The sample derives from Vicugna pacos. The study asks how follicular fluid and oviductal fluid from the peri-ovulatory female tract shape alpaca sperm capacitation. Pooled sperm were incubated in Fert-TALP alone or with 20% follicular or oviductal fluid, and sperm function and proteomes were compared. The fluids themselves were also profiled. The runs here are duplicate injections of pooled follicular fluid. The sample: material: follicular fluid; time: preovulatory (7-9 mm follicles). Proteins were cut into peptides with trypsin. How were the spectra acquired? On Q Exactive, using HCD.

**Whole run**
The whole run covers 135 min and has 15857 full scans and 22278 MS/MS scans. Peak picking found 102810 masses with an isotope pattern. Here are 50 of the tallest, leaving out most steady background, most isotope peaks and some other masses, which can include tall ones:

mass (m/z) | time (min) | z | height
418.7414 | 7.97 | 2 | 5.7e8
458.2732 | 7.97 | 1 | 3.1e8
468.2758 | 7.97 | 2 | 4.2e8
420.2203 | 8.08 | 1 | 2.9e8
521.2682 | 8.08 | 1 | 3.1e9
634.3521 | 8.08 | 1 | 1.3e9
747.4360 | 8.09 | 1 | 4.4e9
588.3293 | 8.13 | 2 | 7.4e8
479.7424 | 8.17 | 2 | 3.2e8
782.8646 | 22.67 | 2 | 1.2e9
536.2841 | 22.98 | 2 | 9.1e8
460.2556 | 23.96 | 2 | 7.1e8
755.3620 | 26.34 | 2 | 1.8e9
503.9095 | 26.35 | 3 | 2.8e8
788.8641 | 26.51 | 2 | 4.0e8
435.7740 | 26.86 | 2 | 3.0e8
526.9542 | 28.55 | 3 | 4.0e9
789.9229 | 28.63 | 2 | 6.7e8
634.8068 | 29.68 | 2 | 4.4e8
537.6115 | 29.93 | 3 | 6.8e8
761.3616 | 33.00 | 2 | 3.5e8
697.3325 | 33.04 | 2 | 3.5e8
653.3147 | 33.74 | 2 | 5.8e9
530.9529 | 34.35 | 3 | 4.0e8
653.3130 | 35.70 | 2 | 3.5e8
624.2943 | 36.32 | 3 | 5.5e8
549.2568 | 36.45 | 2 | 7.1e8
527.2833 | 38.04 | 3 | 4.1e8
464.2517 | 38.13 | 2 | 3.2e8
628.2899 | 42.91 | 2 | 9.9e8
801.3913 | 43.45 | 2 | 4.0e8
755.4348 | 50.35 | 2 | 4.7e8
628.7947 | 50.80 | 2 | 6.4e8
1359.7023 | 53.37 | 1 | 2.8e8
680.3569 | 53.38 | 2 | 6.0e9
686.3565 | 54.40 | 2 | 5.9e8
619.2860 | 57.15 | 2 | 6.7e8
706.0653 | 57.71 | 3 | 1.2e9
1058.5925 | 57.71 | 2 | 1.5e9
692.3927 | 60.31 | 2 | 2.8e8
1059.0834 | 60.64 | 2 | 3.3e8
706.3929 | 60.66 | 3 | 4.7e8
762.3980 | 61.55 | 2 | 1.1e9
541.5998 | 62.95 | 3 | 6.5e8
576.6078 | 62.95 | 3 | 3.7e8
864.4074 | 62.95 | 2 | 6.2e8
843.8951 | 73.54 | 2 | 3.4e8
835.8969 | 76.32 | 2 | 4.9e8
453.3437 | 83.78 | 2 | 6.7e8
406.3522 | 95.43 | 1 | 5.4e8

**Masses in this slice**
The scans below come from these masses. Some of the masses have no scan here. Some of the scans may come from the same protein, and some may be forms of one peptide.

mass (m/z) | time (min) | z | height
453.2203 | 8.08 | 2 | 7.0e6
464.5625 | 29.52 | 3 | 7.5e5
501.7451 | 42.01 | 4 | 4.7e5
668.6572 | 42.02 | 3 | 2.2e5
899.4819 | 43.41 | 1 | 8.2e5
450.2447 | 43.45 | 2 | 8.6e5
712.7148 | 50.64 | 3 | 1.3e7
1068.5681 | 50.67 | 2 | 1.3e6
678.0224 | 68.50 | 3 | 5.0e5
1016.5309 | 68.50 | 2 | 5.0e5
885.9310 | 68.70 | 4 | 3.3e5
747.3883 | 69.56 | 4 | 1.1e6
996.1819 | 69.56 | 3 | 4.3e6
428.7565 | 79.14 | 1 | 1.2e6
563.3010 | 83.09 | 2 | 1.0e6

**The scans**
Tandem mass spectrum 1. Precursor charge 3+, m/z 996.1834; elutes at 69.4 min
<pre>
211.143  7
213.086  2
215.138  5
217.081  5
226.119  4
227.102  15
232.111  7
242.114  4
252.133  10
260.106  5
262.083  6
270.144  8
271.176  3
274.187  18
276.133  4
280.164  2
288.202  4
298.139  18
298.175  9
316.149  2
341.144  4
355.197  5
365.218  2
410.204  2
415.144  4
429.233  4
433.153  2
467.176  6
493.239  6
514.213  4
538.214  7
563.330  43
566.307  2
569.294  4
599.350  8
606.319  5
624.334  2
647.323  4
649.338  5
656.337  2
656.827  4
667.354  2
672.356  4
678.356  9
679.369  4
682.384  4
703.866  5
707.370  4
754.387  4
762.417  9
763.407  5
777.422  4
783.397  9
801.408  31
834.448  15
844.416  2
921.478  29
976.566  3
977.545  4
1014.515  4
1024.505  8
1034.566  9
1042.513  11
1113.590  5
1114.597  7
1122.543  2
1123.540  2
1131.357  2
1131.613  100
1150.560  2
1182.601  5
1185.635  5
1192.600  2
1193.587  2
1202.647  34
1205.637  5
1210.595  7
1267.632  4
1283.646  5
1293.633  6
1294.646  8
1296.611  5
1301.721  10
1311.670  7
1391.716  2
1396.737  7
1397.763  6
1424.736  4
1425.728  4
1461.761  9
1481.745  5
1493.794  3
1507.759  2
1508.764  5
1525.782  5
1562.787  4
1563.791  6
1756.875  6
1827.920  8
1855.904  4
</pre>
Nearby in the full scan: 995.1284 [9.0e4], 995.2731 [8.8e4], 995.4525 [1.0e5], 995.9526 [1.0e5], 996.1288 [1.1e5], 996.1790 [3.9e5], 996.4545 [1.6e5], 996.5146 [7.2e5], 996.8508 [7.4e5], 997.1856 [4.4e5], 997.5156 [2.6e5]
Peptide matches:
- ESSEVLRPGSPATLTC(+57.02)VAPLSGVDFQLR, 99%
Source protein: Alpha-1B-glycoprotein isoform X1 (A1BG, A0A6J0B390)
Peak assignments: PL internal = 211.143, TL internal = 215.138, b2 = 217.081, C(+57.02)V-CO internal = 232.111, PGS internal = 242.114, PAT-H2O internal = 252.133, C(+57.02)V internal = 260.106, TC(+57.02) internal = 262.083, PAT internal = 270.144, y2-NH3 = 271.176, FQ internal = 276.133, PLS-H2O internal = 280.164, y2 = 288.202, SEV-H2O internal = 298.139, PLS internal = 298.175, SEV internal = 316.149, PLSG internal = 355.197, PGSPA internal = 410.204, b4-H2O = 415.144, SEVL internal = 429.233, b4 = 433.153, b5-H2O = 514.213, y4 = 563.330, y10++ = 566.307, PLSGVD internal = 569.294, b13-H2O++ = 647.323, b13++ = 656.337, y5 = 678.356, b14-H2O++ = 703.866, b15-H2O++ = 754.387, y6 = 777.422, b7-H2O = 783.397, b7 = 801.408, y7 = 834.448, y8 = 921.478, a10 = 1014.515, b10-H2O = 1024.505, y9 = 1034.566, b10 = 1042.513, y10-H2O = 1113.590, y10-NH3 = 1114.597, b11-NH3 = 1122.543, b11-NH3 13C = 1123.540, y10 = 1131.613, a12 = 1182.601, y11-NH3 = 1185.635, b12-H2O = 1192.600, b12-NH3 = 1193.587, y11 = 1202.647, b12 = 1210.595, b13-H2O = 1293.633, b13-H2O 13C = 1294.646, y12 = 1301.721, b13 = 1311.670, a14 = 1396.737, b14 = 1424.736, b14 13C = 1425.728, y13 = 1461.761, b15-H2O = 1507.759, b15-NH3 = 1508.764, b15 = 1525.782, y14 = 1562.787, y14 13C = 1563.791, a18 = 1827.920, b18 = 1855.904

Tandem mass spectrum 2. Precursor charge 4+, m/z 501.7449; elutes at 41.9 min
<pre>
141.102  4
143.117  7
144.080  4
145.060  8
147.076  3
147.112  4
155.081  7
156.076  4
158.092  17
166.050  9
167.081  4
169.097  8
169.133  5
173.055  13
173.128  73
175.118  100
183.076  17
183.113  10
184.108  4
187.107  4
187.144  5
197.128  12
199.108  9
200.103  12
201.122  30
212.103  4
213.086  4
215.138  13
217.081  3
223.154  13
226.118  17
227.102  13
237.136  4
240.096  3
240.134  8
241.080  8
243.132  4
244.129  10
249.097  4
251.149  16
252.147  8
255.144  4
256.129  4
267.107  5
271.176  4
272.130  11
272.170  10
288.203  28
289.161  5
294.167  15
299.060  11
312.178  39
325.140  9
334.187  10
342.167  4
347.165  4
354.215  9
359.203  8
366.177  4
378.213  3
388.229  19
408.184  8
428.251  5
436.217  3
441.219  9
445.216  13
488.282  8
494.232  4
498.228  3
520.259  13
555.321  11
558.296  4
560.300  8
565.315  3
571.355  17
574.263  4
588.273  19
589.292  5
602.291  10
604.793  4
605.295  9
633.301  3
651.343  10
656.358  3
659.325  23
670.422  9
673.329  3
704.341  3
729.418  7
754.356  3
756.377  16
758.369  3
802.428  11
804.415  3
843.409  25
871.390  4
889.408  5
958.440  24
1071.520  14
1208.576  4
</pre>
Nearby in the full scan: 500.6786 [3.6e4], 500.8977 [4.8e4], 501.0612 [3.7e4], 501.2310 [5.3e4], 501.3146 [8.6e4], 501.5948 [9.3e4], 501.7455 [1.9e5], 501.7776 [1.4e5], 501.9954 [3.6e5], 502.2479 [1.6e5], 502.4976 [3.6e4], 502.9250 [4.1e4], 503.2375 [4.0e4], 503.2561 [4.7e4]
Peptide matches:
- DGVAQEPVHLDSPAFEHR, 99%
Source protein: Alpha-1B-glycoprotein isoform X1 (A1BG, A0A6J0B390)
Peak assignments: a2 = 145.060, y1-NH3 = 158.092, b2 = 173.055, y1 = 175.118, a3 = 244.129, SPA internal = 256.129, y2-H2O = 294.167, y2 = 312.178, PVH internal = 334.187, HLD internal = 366.177, y3 = 441.219, y10++ = 604.793, y5 = 659.325, y6 = 756.377, y13-H2O++ = 758.369, y7 = 843.409, y8 = 958.440, y9 = 1071.520, y10 = 1208.576

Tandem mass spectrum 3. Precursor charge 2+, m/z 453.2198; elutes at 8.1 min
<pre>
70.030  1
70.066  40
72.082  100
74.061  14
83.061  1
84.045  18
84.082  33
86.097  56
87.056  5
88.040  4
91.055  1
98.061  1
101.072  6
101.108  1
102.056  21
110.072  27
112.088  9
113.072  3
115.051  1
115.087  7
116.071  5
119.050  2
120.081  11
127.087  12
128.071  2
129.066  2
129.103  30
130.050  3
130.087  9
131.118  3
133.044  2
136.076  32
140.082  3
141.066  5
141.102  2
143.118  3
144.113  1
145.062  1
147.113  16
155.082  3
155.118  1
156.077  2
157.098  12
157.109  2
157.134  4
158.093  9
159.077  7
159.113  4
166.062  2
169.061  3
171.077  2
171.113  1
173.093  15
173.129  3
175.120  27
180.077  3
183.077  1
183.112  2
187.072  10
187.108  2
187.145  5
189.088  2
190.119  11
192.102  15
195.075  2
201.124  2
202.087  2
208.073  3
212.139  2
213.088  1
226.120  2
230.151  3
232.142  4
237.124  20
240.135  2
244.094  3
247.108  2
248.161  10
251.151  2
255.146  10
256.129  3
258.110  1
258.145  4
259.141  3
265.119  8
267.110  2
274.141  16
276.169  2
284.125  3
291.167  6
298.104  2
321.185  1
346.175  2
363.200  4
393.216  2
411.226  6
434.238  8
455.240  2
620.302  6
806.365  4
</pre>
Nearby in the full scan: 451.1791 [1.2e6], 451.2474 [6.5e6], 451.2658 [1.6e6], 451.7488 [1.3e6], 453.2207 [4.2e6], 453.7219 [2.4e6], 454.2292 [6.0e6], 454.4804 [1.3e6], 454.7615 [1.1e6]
Peptide matches:
- VGEGEASTR, 99%
Source protein: Alpha-1B-glycoprotein isoform X1 (A1BG, A0A6J0B390)
Peak assignments: immonium V = 72.082, immonium T = 74.061, immonium E-H2O = 84.045, immonium E = 102.056, immonium R-NH3 = 112.088, a2 = 129.103, b2 = 157.098, y1-H2O = 157.109, y1-NH3 = 158.093, y1 = 175.120, GEG internal = 244.094, GEA internal = 258.110, a3 = 258.145, y2-NH3 = 259.141, y2 = 276.169, y3-NH3 = 346.175, y3 = 363.200, y4 = 434.238, y6 = 620.302, y8 = 806.365

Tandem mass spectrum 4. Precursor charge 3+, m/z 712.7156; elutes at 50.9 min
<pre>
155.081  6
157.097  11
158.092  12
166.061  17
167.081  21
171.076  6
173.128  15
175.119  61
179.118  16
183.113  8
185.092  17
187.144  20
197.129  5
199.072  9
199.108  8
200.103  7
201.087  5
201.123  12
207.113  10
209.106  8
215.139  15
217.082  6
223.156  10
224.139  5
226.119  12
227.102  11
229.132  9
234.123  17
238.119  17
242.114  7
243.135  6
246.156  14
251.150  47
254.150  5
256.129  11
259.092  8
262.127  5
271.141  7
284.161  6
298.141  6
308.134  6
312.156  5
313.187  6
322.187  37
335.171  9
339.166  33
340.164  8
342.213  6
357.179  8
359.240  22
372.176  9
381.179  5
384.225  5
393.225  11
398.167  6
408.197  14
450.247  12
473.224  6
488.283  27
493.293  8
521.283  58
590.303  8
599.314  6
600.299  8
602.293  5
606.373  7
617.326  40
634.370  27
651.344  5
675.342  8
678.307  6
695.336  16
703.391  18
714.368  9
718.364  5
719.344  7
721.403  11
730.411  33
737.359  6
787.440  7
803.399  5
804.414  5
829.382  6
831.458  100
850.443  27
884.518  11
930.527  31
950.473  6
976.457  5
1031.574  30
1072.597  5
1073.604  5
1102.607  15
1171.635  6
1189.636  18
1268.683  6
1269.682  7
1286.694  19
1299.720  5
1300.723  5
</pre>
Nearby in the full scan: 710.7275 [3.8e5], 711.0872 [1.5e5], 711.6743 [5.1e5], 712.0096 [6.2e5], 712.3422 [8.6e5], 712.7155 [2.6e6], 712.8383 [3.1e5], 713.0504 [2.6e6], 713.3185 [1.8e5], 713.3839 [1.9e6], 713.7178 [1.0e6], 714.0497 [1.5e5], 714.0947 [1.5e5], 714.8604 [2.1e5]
Peptide matches:
- IHAAGALSEPSATVTIEELAR, 99%
Source protein: Alpha-1B-glycoprotein isoform X1 (A1BG, A0A6J0B390)
Peak assignments: PS-CO internal = 157.097, y1-NH3 = 158.092, PS-H2O internal = 167.081, LS-CO internal = 173.128, y1 = 175.119, LS-H2O internal = 183.113, PS internal = 185.092, TI-CO internal = 187.144, TI-H2O internal = 197.129, SE-H2O internal = 199.072, EP-CO internal = 199.108, AAG internal = 200.103, LS internal = 201.123, HA internal = 209.106, TI internal = 215.139, SE internal = 217.082, a2 = 223.156, EP internal = 227.102, y2-NH3 = 229.132, PSA-H2O internal = 238.119, IE internal = 243.135, y2 = 246.156, b2 = 251.150, PSA internal = 256.129, EE internal = 259.092, AAGA internal = 271.141, AGAL internal = 313.187, b3 = 322.187, y3-NH3 = 342.213, PSAT internal = 357.179, y3 = 359.240, IEE internal = 372.176, b4 = 393.225, b5 = 450.247, TIEE internal = 473.224, y4 = 488.283, b6 = 521.283, y5-H2O = 599.314, y5-NH3 = 600.299, a7 = 606.373, y5 = 617.326, b7 = 634.370, b8-H2O = 703.391, b8 = 721.403, y6 = 730.411, y7 = 831.458, b9 = 850.443, y8 = 930.527, y9 = 1031.574, y10 = 1102.607, y11-H2O = 1171.635, y11 = 1189.636, y12-H2O = 1268.683, y12-H2O 13C = 1269.682, y12 = 1286.694

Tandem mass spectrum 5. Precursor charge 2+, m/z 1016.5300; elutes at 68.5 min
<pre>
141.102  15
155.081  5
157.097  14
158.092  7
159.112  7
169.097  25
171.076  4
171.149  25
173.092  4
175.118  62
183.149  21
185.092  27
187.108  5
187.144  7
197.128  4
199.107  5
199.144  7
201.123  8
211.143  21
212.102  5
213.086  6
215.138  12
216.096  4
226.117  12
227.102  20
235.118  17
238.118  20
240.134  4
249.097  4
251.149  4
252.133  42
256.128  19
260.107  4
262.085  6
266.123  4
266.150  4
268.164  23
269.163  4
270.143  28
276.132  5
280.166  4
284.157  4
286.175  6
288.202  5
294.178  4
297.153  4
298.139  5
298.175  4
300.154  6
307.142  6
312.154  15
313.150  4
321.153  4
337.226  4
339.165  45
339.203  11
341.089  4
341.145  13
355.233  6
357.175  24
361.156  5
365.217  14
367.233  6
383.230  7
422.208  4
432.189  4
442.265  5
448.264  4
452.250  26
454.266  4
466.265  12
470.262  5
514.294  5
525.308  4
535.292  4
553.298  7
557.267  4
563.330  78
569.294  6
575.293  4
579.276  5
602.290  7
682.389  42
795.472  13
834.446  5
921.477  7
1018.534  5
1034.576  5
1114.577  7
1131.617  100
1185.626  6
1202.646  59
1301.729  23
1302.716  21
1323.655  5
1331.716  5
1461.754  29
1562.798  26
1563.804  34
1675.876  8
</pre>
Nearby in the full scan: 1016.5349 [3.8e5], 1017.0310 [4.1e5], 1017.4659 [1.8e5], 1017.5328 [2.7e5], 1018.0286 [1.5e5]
Against scan 1, this peptide measures about 954.48 Da lighter. The peaks in common include that scan's y7, y8, y9, y10, y11, y12, y13 and y14. Shifted by that mass: scan 1's b14 to 470.262 (b5 here).
Peptide matches:
- SPATLTC(+57.02)VAPLSGVDFQLR, 99%
Source protein: Alpha-1B-glycoprotein isoform X1 (A1BG, A0A6J0B390)
Peak assignments: PA-CO internal = 141.102, AT-H2O internal = 155.081, a2 = 157.097, y1-NH3 = 158.092, PA internal = 169.097, AT internal = 173.092, y1 = 175.118, PL-CO internal = 183.149, b2 = 185.092, TL-CO internal = 187.144, TL-H2O internal = 197.128, LS internal = 201.123, PL internal = 211.143, TL internal = 215.138, b3-H2O = 238.118, PAT-H2O internal = 252.133, b3 = 256.128, C(+57.02)V internal = 260.107, TC(+57.02) internal = 262.085, VAP internal = 268.164, PAT internal = 270.143, FQ internal = 276.132, PLS-H2O internal = 280.166, ATL internal = 286.175, y2 = 288.202, PLS internal = 298.175, b4-H2O = 339.165, b4 = 357.175, TC(+57.02)V internal = 361.156, PATL internal = 383.230, TC(+57.02)VA internal = 432.189, a5 = 442.265, b5-H2O = 452.250, PLSGV internal = 454.266, b5 = 470.262, b6-H2O = 553.298, y4 = 563.330, PLSGVD internal = 569.294, y7 = 834.446, y8 = 921.477, y9 = 1034.576, y10-NH3 = 1114.577, y10 = 1131.617, y11-NH3 = 1185.626, y11 = 1202.646, y12 = 1301.729, y13 = 1461.754, y14 = 1562.798, y14 13C = 1563.804, y15 = 1675.876

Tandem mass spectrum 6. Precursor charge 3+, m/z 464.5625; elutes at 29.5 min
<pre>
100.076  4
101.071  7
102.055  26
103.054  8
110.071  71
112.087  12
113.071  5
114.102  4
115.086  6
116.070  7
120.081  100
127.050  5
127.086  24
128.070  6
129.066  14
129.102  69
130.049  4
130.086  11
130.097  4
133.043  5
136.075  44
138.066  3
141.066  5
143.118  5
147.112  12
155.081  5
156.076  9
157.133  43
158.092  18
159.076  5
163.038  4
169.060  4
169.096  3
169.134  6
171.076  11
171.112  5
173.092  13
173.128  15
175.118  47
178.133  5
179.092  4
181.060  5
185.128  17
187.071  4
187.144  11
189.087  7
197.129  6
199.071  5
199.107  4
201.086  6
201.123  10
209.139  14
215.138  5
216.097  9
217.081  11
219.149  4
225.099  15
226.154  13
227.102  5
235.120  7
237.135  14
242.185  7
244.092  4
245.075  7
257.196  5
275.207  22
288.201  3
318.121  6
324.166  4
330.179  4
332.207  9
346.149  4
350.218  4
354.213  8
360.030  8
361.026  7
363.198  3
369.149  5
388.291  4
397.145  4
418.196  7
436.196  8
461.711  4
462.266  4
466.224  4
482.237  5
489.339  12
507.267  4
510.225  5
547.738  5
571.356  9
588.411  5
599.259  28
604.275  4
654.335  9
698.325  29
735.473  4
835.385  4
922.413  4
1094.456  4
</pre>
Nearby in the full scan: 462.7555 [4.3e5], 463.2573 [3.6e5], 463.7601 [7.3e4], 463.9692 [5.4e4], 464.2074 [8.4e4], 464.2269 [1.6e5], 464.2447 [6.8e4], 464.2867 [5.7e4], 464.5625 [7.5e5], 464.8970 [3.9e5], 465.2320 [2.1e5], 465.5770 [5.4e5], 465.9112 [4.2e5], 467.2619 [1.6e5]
Peptide matches:
- LALGDSHVYTC(+57.02)R, 99%
Source protein: Alpha-1B-glycoprotein isoform X1 (A1BG, A0A6J0B390)
Peak assignments: immonium H = 110.071, immonium R-NH3 = 112.087, immonium C(cam) = 133.043, immonium Y = 136.075, a2 = 157.133, y1-NH3 = 158.092, y1 = 175.118, b2 = 185.128, y2-NH3 = 318.121, SHV internal = 324.166, GDSH internal = 397.145, y6++ = 418.196, y3 = 436.196, y7++ = 461.711, y8-H2O++ = 510.225, y9++ = 547.738, y4 = 599.259, y10++ = 604.275, y5 = 698.325, y6 = 835.385, y7 = 922.413, y9 = 1094.456

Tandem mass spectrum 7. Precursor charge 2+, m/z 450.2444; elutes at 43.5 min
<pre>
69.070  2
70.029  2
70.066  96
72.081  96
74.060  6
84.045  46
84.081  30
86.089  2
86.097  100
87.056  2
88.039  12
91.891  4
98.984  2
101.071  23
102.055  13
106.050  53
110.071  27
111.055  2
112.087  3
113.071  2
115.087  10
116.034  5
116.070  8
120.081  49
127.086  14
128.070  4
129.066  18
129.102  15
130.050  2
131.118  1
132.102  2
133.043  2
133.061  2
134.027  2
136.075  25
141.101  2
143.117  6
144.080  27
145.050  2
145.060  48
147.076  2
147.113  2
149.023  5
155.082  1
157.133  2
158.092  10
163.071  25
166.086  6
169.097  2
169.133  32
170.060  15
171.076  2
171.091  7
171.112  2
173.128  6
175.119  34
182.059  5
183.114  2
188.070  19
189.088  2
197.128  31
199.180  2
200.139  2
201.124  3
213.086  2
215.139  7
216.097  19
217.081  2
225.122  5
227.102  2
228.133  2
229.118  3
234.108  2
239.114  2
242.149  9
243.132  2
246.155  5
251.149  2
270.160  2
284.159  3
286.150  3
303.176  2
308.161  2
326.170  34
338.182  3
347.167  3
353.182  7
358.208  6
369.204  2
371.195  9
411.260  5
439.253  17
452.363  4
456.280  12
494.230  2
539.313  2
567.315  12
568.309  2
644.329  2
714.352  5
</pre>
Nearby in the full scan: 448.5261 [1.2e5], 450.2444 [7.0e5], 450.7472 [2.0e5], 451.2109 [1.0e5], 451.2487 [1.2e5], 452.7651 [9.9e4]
Peptide matches:
- PVELQVAGS, 99%
Source protein: Alpha-1B-glycoprotein isoform X1 (A1BG, A0A6J0B390)
Peak assignments: immonium P = 70.066, immonium V = 72.081, immonium E-H2O = 84.045, immonium L/I = 86.097, y1-H2O = 88.039, immonium Q = 101.071, immonium E = 102.055, y1 = 106.050, AG internal = 129.066, VA-CO internal = 143.117, y2-H2O = 145.060, y2 = 163.071, a2 = 169.133, VA internal = 171.112, b2 = 197.128, QV-CO internal = 200.139, VE-CO internal = 201.124, EL-CO internal = 215.139, y3-H2O = 216.097, EL-H2O internal = 225.122, QV internal = 228.133, VE internal = 229.118, y3 = 234.108, LQ internal = 242.149, EL internal = 243.132, b3-H2O = 308.161, b3 = 326.170, ELQ-H2O internal = 353.182, ELQ internal = 371.195, a4 = 411.260, b4 = 439.253, a5 = 539.313, b5 = 567.315

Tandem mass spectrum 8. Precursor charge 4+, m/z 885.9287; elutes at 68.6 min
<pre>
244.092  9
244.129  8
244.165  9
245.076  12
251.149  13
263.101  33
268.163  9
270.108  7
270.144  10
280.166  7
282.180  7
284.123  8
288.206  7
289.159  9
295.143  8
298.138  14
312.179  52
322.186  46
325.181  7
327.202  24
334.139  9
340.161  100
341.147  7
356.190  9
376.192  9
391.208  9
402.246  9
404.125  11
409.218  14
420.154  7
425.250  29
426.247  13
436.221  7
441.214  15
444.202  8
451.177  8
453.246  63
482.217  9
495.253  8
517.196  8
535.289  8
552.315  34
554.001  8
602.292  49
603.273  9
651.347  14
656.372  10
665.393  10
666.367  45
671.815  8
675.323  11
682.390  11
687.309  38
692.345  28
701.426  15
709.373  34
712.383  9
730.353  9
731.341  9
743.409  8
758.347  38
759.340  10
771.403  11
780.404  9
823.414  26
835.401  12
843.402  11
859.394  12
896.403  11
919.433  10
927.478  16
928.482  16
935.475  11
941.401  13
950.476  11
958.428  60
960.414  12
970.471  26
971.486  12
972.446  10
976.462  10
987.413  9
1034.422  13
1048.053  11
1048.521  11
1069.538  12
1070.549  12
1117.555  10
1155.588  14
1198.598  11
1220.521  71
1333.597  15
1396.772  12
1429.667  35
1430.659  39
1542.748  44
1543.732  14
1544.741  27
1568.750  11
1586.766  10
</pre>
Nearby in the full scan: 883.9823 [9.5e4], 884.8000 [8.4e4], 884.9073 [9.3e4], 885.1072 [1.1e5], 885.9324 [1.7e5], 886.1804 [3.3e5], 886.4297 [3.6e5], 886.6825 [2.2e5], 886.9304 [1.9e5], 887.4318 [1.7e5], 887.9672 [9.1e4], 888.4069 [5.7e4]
Peptide matches: not identified

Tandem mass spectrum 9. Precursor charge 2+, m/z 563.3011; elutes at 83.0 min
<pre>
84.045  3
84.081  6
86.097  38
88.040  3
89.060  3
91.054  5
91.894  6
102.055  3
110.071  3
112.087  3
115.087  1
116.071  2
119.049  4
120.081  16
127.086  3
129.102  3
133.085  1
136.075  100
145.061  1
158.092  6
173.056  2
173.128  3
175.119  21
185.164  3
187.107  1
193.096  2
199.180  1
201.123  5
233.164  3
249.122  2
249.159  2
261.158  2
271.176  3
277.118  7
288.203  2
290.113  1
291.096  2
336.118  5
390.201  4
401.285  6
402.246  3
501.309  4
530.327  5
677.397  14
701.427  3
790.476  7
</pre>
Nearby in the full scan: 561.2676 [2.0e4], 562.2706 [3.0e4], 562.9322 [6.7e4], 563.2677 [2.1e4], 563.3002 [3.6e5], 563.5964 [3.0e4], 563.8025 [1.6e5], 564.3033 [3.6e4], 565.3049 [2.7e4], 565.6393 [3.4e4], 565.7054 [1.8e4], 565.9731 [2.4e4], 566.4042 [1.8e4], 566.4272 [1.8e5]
Peptide matches:
- DGYLFQ(+0.98)LLR, 99%
Source protein: Histidine-rich glycoprotein (HRG, A0ABM5DC65)
Peak assignments: immonium L/I = 86.097, a1 = 88.040, immonium R-NH3 = 112.087, immonium F = 120.081, immonium Y = 136.075, a2 = 145.061, y1-NH3 = 158.092, b2 = 173.056, y1 = 175.119, LF-CO internal = 233.164, FQ(+0.98)-CO internal = 249.122, LF internal = 261.158, y2-NH3 = 271.176, FQ(+0.98) internal = 277.118, y2 = 288.203, b3 = 336.118, LFQ(+0.98) internal = 390.201, y3 = 401.285, y4 = 530.327, y5 = 677.397, y6 = 790.476

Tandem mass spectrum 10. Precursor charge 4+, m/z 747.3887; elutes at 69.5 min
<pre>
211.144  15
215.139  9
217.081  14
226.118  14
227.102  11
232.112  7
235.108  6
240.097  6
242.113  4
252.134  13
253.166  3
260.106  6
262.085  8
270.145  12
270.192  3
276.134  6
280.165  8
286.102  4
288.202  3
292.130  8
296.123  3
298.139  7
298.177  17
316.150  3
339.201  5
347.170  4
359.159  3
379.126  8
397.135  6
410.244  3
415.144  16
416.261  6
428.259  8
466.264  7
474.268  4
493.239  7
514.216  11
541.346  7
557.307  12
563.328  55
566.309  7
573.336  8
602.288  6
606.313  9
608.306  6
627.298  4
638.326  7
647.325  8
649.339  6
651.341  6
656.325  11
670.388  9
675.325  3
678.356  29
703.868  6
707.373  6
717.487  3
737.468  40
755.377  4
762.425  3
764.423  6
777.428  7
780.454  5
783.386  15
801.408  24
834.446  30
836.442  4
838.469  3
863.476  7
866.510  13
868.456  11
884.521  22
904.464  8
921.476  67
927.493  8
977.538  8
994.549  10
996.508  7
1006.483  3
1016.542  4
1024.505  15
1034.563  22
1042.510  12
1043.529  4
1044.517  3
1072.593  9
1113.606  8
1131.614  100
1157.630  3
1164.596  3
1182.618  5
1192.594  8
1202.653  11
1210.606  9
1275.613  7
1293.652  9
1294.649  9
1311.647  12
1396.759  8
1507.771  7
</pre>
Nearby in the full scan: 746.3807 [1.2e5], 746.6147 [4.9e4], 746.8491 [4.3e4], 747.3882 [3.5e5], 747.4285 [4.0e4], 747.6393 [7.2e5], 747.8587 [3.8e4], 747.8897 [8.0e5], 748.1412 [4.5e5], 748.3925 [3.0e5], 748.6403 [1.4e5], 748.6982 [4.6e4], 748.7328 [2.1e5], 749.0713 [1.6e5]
The same neutral mass as scan 1, at another charge and at about the same time. Recurring here: that scan's y5, y6, y7, y8, y9, y10, y10++ and y11.
Peptide matches:
- ESSEVLRPGSPATLTC(+57.02)VAPLSGVDFQLR, 99%
Source protein: Alpha-1B-glycoprotein isoform X1 (A1BG, A0A6J0B390)
Peak assignments: PL internal = 211.144, TL internal = 215.139, b2 = 217.081, C(+57.02)V-CO internal = 232.112, PGS internal = 242.113, PAT-H2O internal = 252.134, C(+57.02)V internal = 260.106, TC(+57.02) internal = 262.085, PAT internal = 270.145, y2-H2O = 270.192, FQ internal = 276.134, PLS-H2O internal = 280.165, b3-H2O = 286.102, y2 = 288.202, SEV-H2O internal = 298.139, PLS internal = 298.177, SEV internal = 316.150, b4-H2O = 415.144, y3 = 416.261, b5-H2O = 514.216, y10-H2O++ = 557.307, y4 = 563.328, y10++ = 566.309, b6-H2O = 627.298, b13-H2O++ = 647.325, b13++ = 656.325, y5 = 678.356, b14-H2O++ = 703.868, y6 = 777.428, b7 = 801.408, y7 = 834.446, y8 = 921.476, b10-H2O = 1024.505, y9 = 1034.563, b10 = 1042.510, y10-H2O = 1113.606, y10 = 1131.614, b12-H2O = 1192.594, y11 = 1202.653, b12 = 1210.606, b13-H2O = 1293.652, b13-H2O 13C = 1294.649, b13 = 1311.647, b15-H2O = 1507.771

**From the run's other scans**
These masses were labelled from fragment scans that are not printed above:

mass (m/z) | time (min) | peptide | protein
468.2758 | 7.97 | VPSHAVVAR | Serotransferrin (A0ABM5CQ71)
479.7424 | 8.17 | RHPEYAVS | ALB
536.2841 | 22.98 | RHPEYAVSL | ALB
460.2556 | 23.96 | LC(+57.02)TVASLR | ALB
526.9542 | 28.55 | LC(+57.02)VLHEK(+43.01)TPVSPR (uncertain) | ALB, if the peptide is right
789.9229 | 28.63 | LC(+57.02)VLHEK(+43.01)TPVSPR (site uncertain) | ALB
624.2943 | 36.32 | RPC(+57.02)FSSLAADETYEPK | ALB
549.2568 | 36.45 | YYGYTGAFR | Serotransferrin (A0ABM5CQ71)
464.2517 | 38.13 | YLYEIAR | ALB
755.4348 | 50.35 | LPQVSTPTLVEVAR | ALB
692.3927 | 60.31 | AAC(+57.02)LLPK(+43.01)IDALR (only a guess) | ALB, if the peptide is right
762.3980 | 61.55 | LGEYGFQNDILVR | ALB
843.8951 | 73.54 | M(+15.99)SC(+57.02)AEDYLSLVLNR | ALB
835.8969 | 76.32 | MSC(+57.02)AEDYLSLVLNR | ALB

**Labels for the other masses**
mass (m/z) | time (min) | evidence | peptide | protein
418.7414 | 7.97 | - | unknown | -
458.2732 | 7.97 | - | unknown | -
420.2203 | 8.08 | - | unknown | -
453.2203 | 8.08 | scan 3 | VGEGEASTR | A1BG
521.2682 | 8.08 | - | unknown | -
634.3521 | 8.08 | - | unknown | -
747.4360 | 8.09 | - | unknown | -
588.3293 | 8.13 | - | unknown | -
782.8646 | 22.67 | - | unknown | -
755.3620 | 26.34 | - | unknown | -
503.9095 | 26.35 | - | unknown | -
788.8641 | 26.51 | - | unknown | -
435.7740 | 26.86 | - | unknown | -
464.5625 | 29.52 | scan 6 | LALGDSHVYTC(+57.02)R | A1BG
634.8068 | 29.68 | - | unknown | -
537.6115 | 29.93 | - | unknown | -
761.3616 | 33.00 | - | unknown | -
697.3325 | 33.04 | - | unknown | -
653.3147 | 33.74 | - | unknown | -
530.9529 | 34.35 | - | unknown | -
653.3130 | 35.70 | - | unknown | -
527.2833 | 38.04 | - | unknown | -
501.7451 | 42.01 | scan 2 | DGVAQEPVHLDSPAFEHR | A1BG
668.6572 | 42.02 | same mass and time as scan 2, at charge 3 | DGVAQEPVHLDSPAFEHR | A1BG
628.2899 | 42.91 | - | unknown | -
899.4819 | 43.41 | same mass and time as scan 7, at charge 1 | PVELQVAGS | A1BG
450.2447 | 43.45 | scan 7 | PVELQVAGS | A1BG
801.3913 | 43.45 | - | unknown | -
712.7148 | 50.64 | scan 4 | IHAAGALSEPSATVTIEELAR | A1BG
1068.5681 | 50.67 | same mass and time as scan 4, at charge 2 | IHAAGALSEPSATVTIEELAR | A1BG
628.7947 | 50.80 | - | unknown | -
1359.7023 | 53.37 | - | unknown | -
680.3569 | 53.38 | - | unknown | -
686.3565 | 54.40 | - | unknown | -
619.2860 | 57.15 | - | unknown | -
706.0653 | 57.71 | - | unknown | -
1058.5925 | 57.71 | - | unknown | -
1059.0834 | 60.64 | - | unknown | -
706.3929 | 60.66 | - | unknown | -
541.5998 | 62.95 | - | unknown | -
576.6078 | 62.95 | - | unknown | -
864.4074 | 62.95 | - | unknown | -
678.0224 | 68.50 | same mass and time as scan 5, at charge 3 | SPATLTC(+57.02)VAPLSGVDFQLR | A1BG
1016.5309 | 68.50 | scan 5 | SPATLTC(+57.02)VAPLSGVDFQLR | A1BG
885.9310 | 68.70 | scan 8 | unknown | -
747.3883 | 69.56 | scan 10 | ESSEVLRPGSPATLTC(+57.02)VAPLSGVDFQLR | A1BG
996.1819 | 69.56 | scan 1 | ESSEVLRPGSPATLTC(+57.02)VAPLSGVDFQLR | A1BG
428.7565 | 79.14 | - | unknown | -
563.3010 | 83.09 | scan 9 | DGYLFQ(+0.98)LLR | HRG
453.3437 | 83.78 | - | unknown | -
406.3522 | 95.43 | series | probably a PEG-type polymer or detergent, one of a series with steps of C2H4O | -

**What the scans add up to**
- Scans 1, 2, 3, 4, 5, 6, 7 and 10: 7 peptides of Alpha-1B-glycoprotein isoform X1 (A1BG, A0A6J0B390). These scans cover residues 61-78, 187-207, 218-245, 270-281, 443-451 and 493-501 of its 501 residues.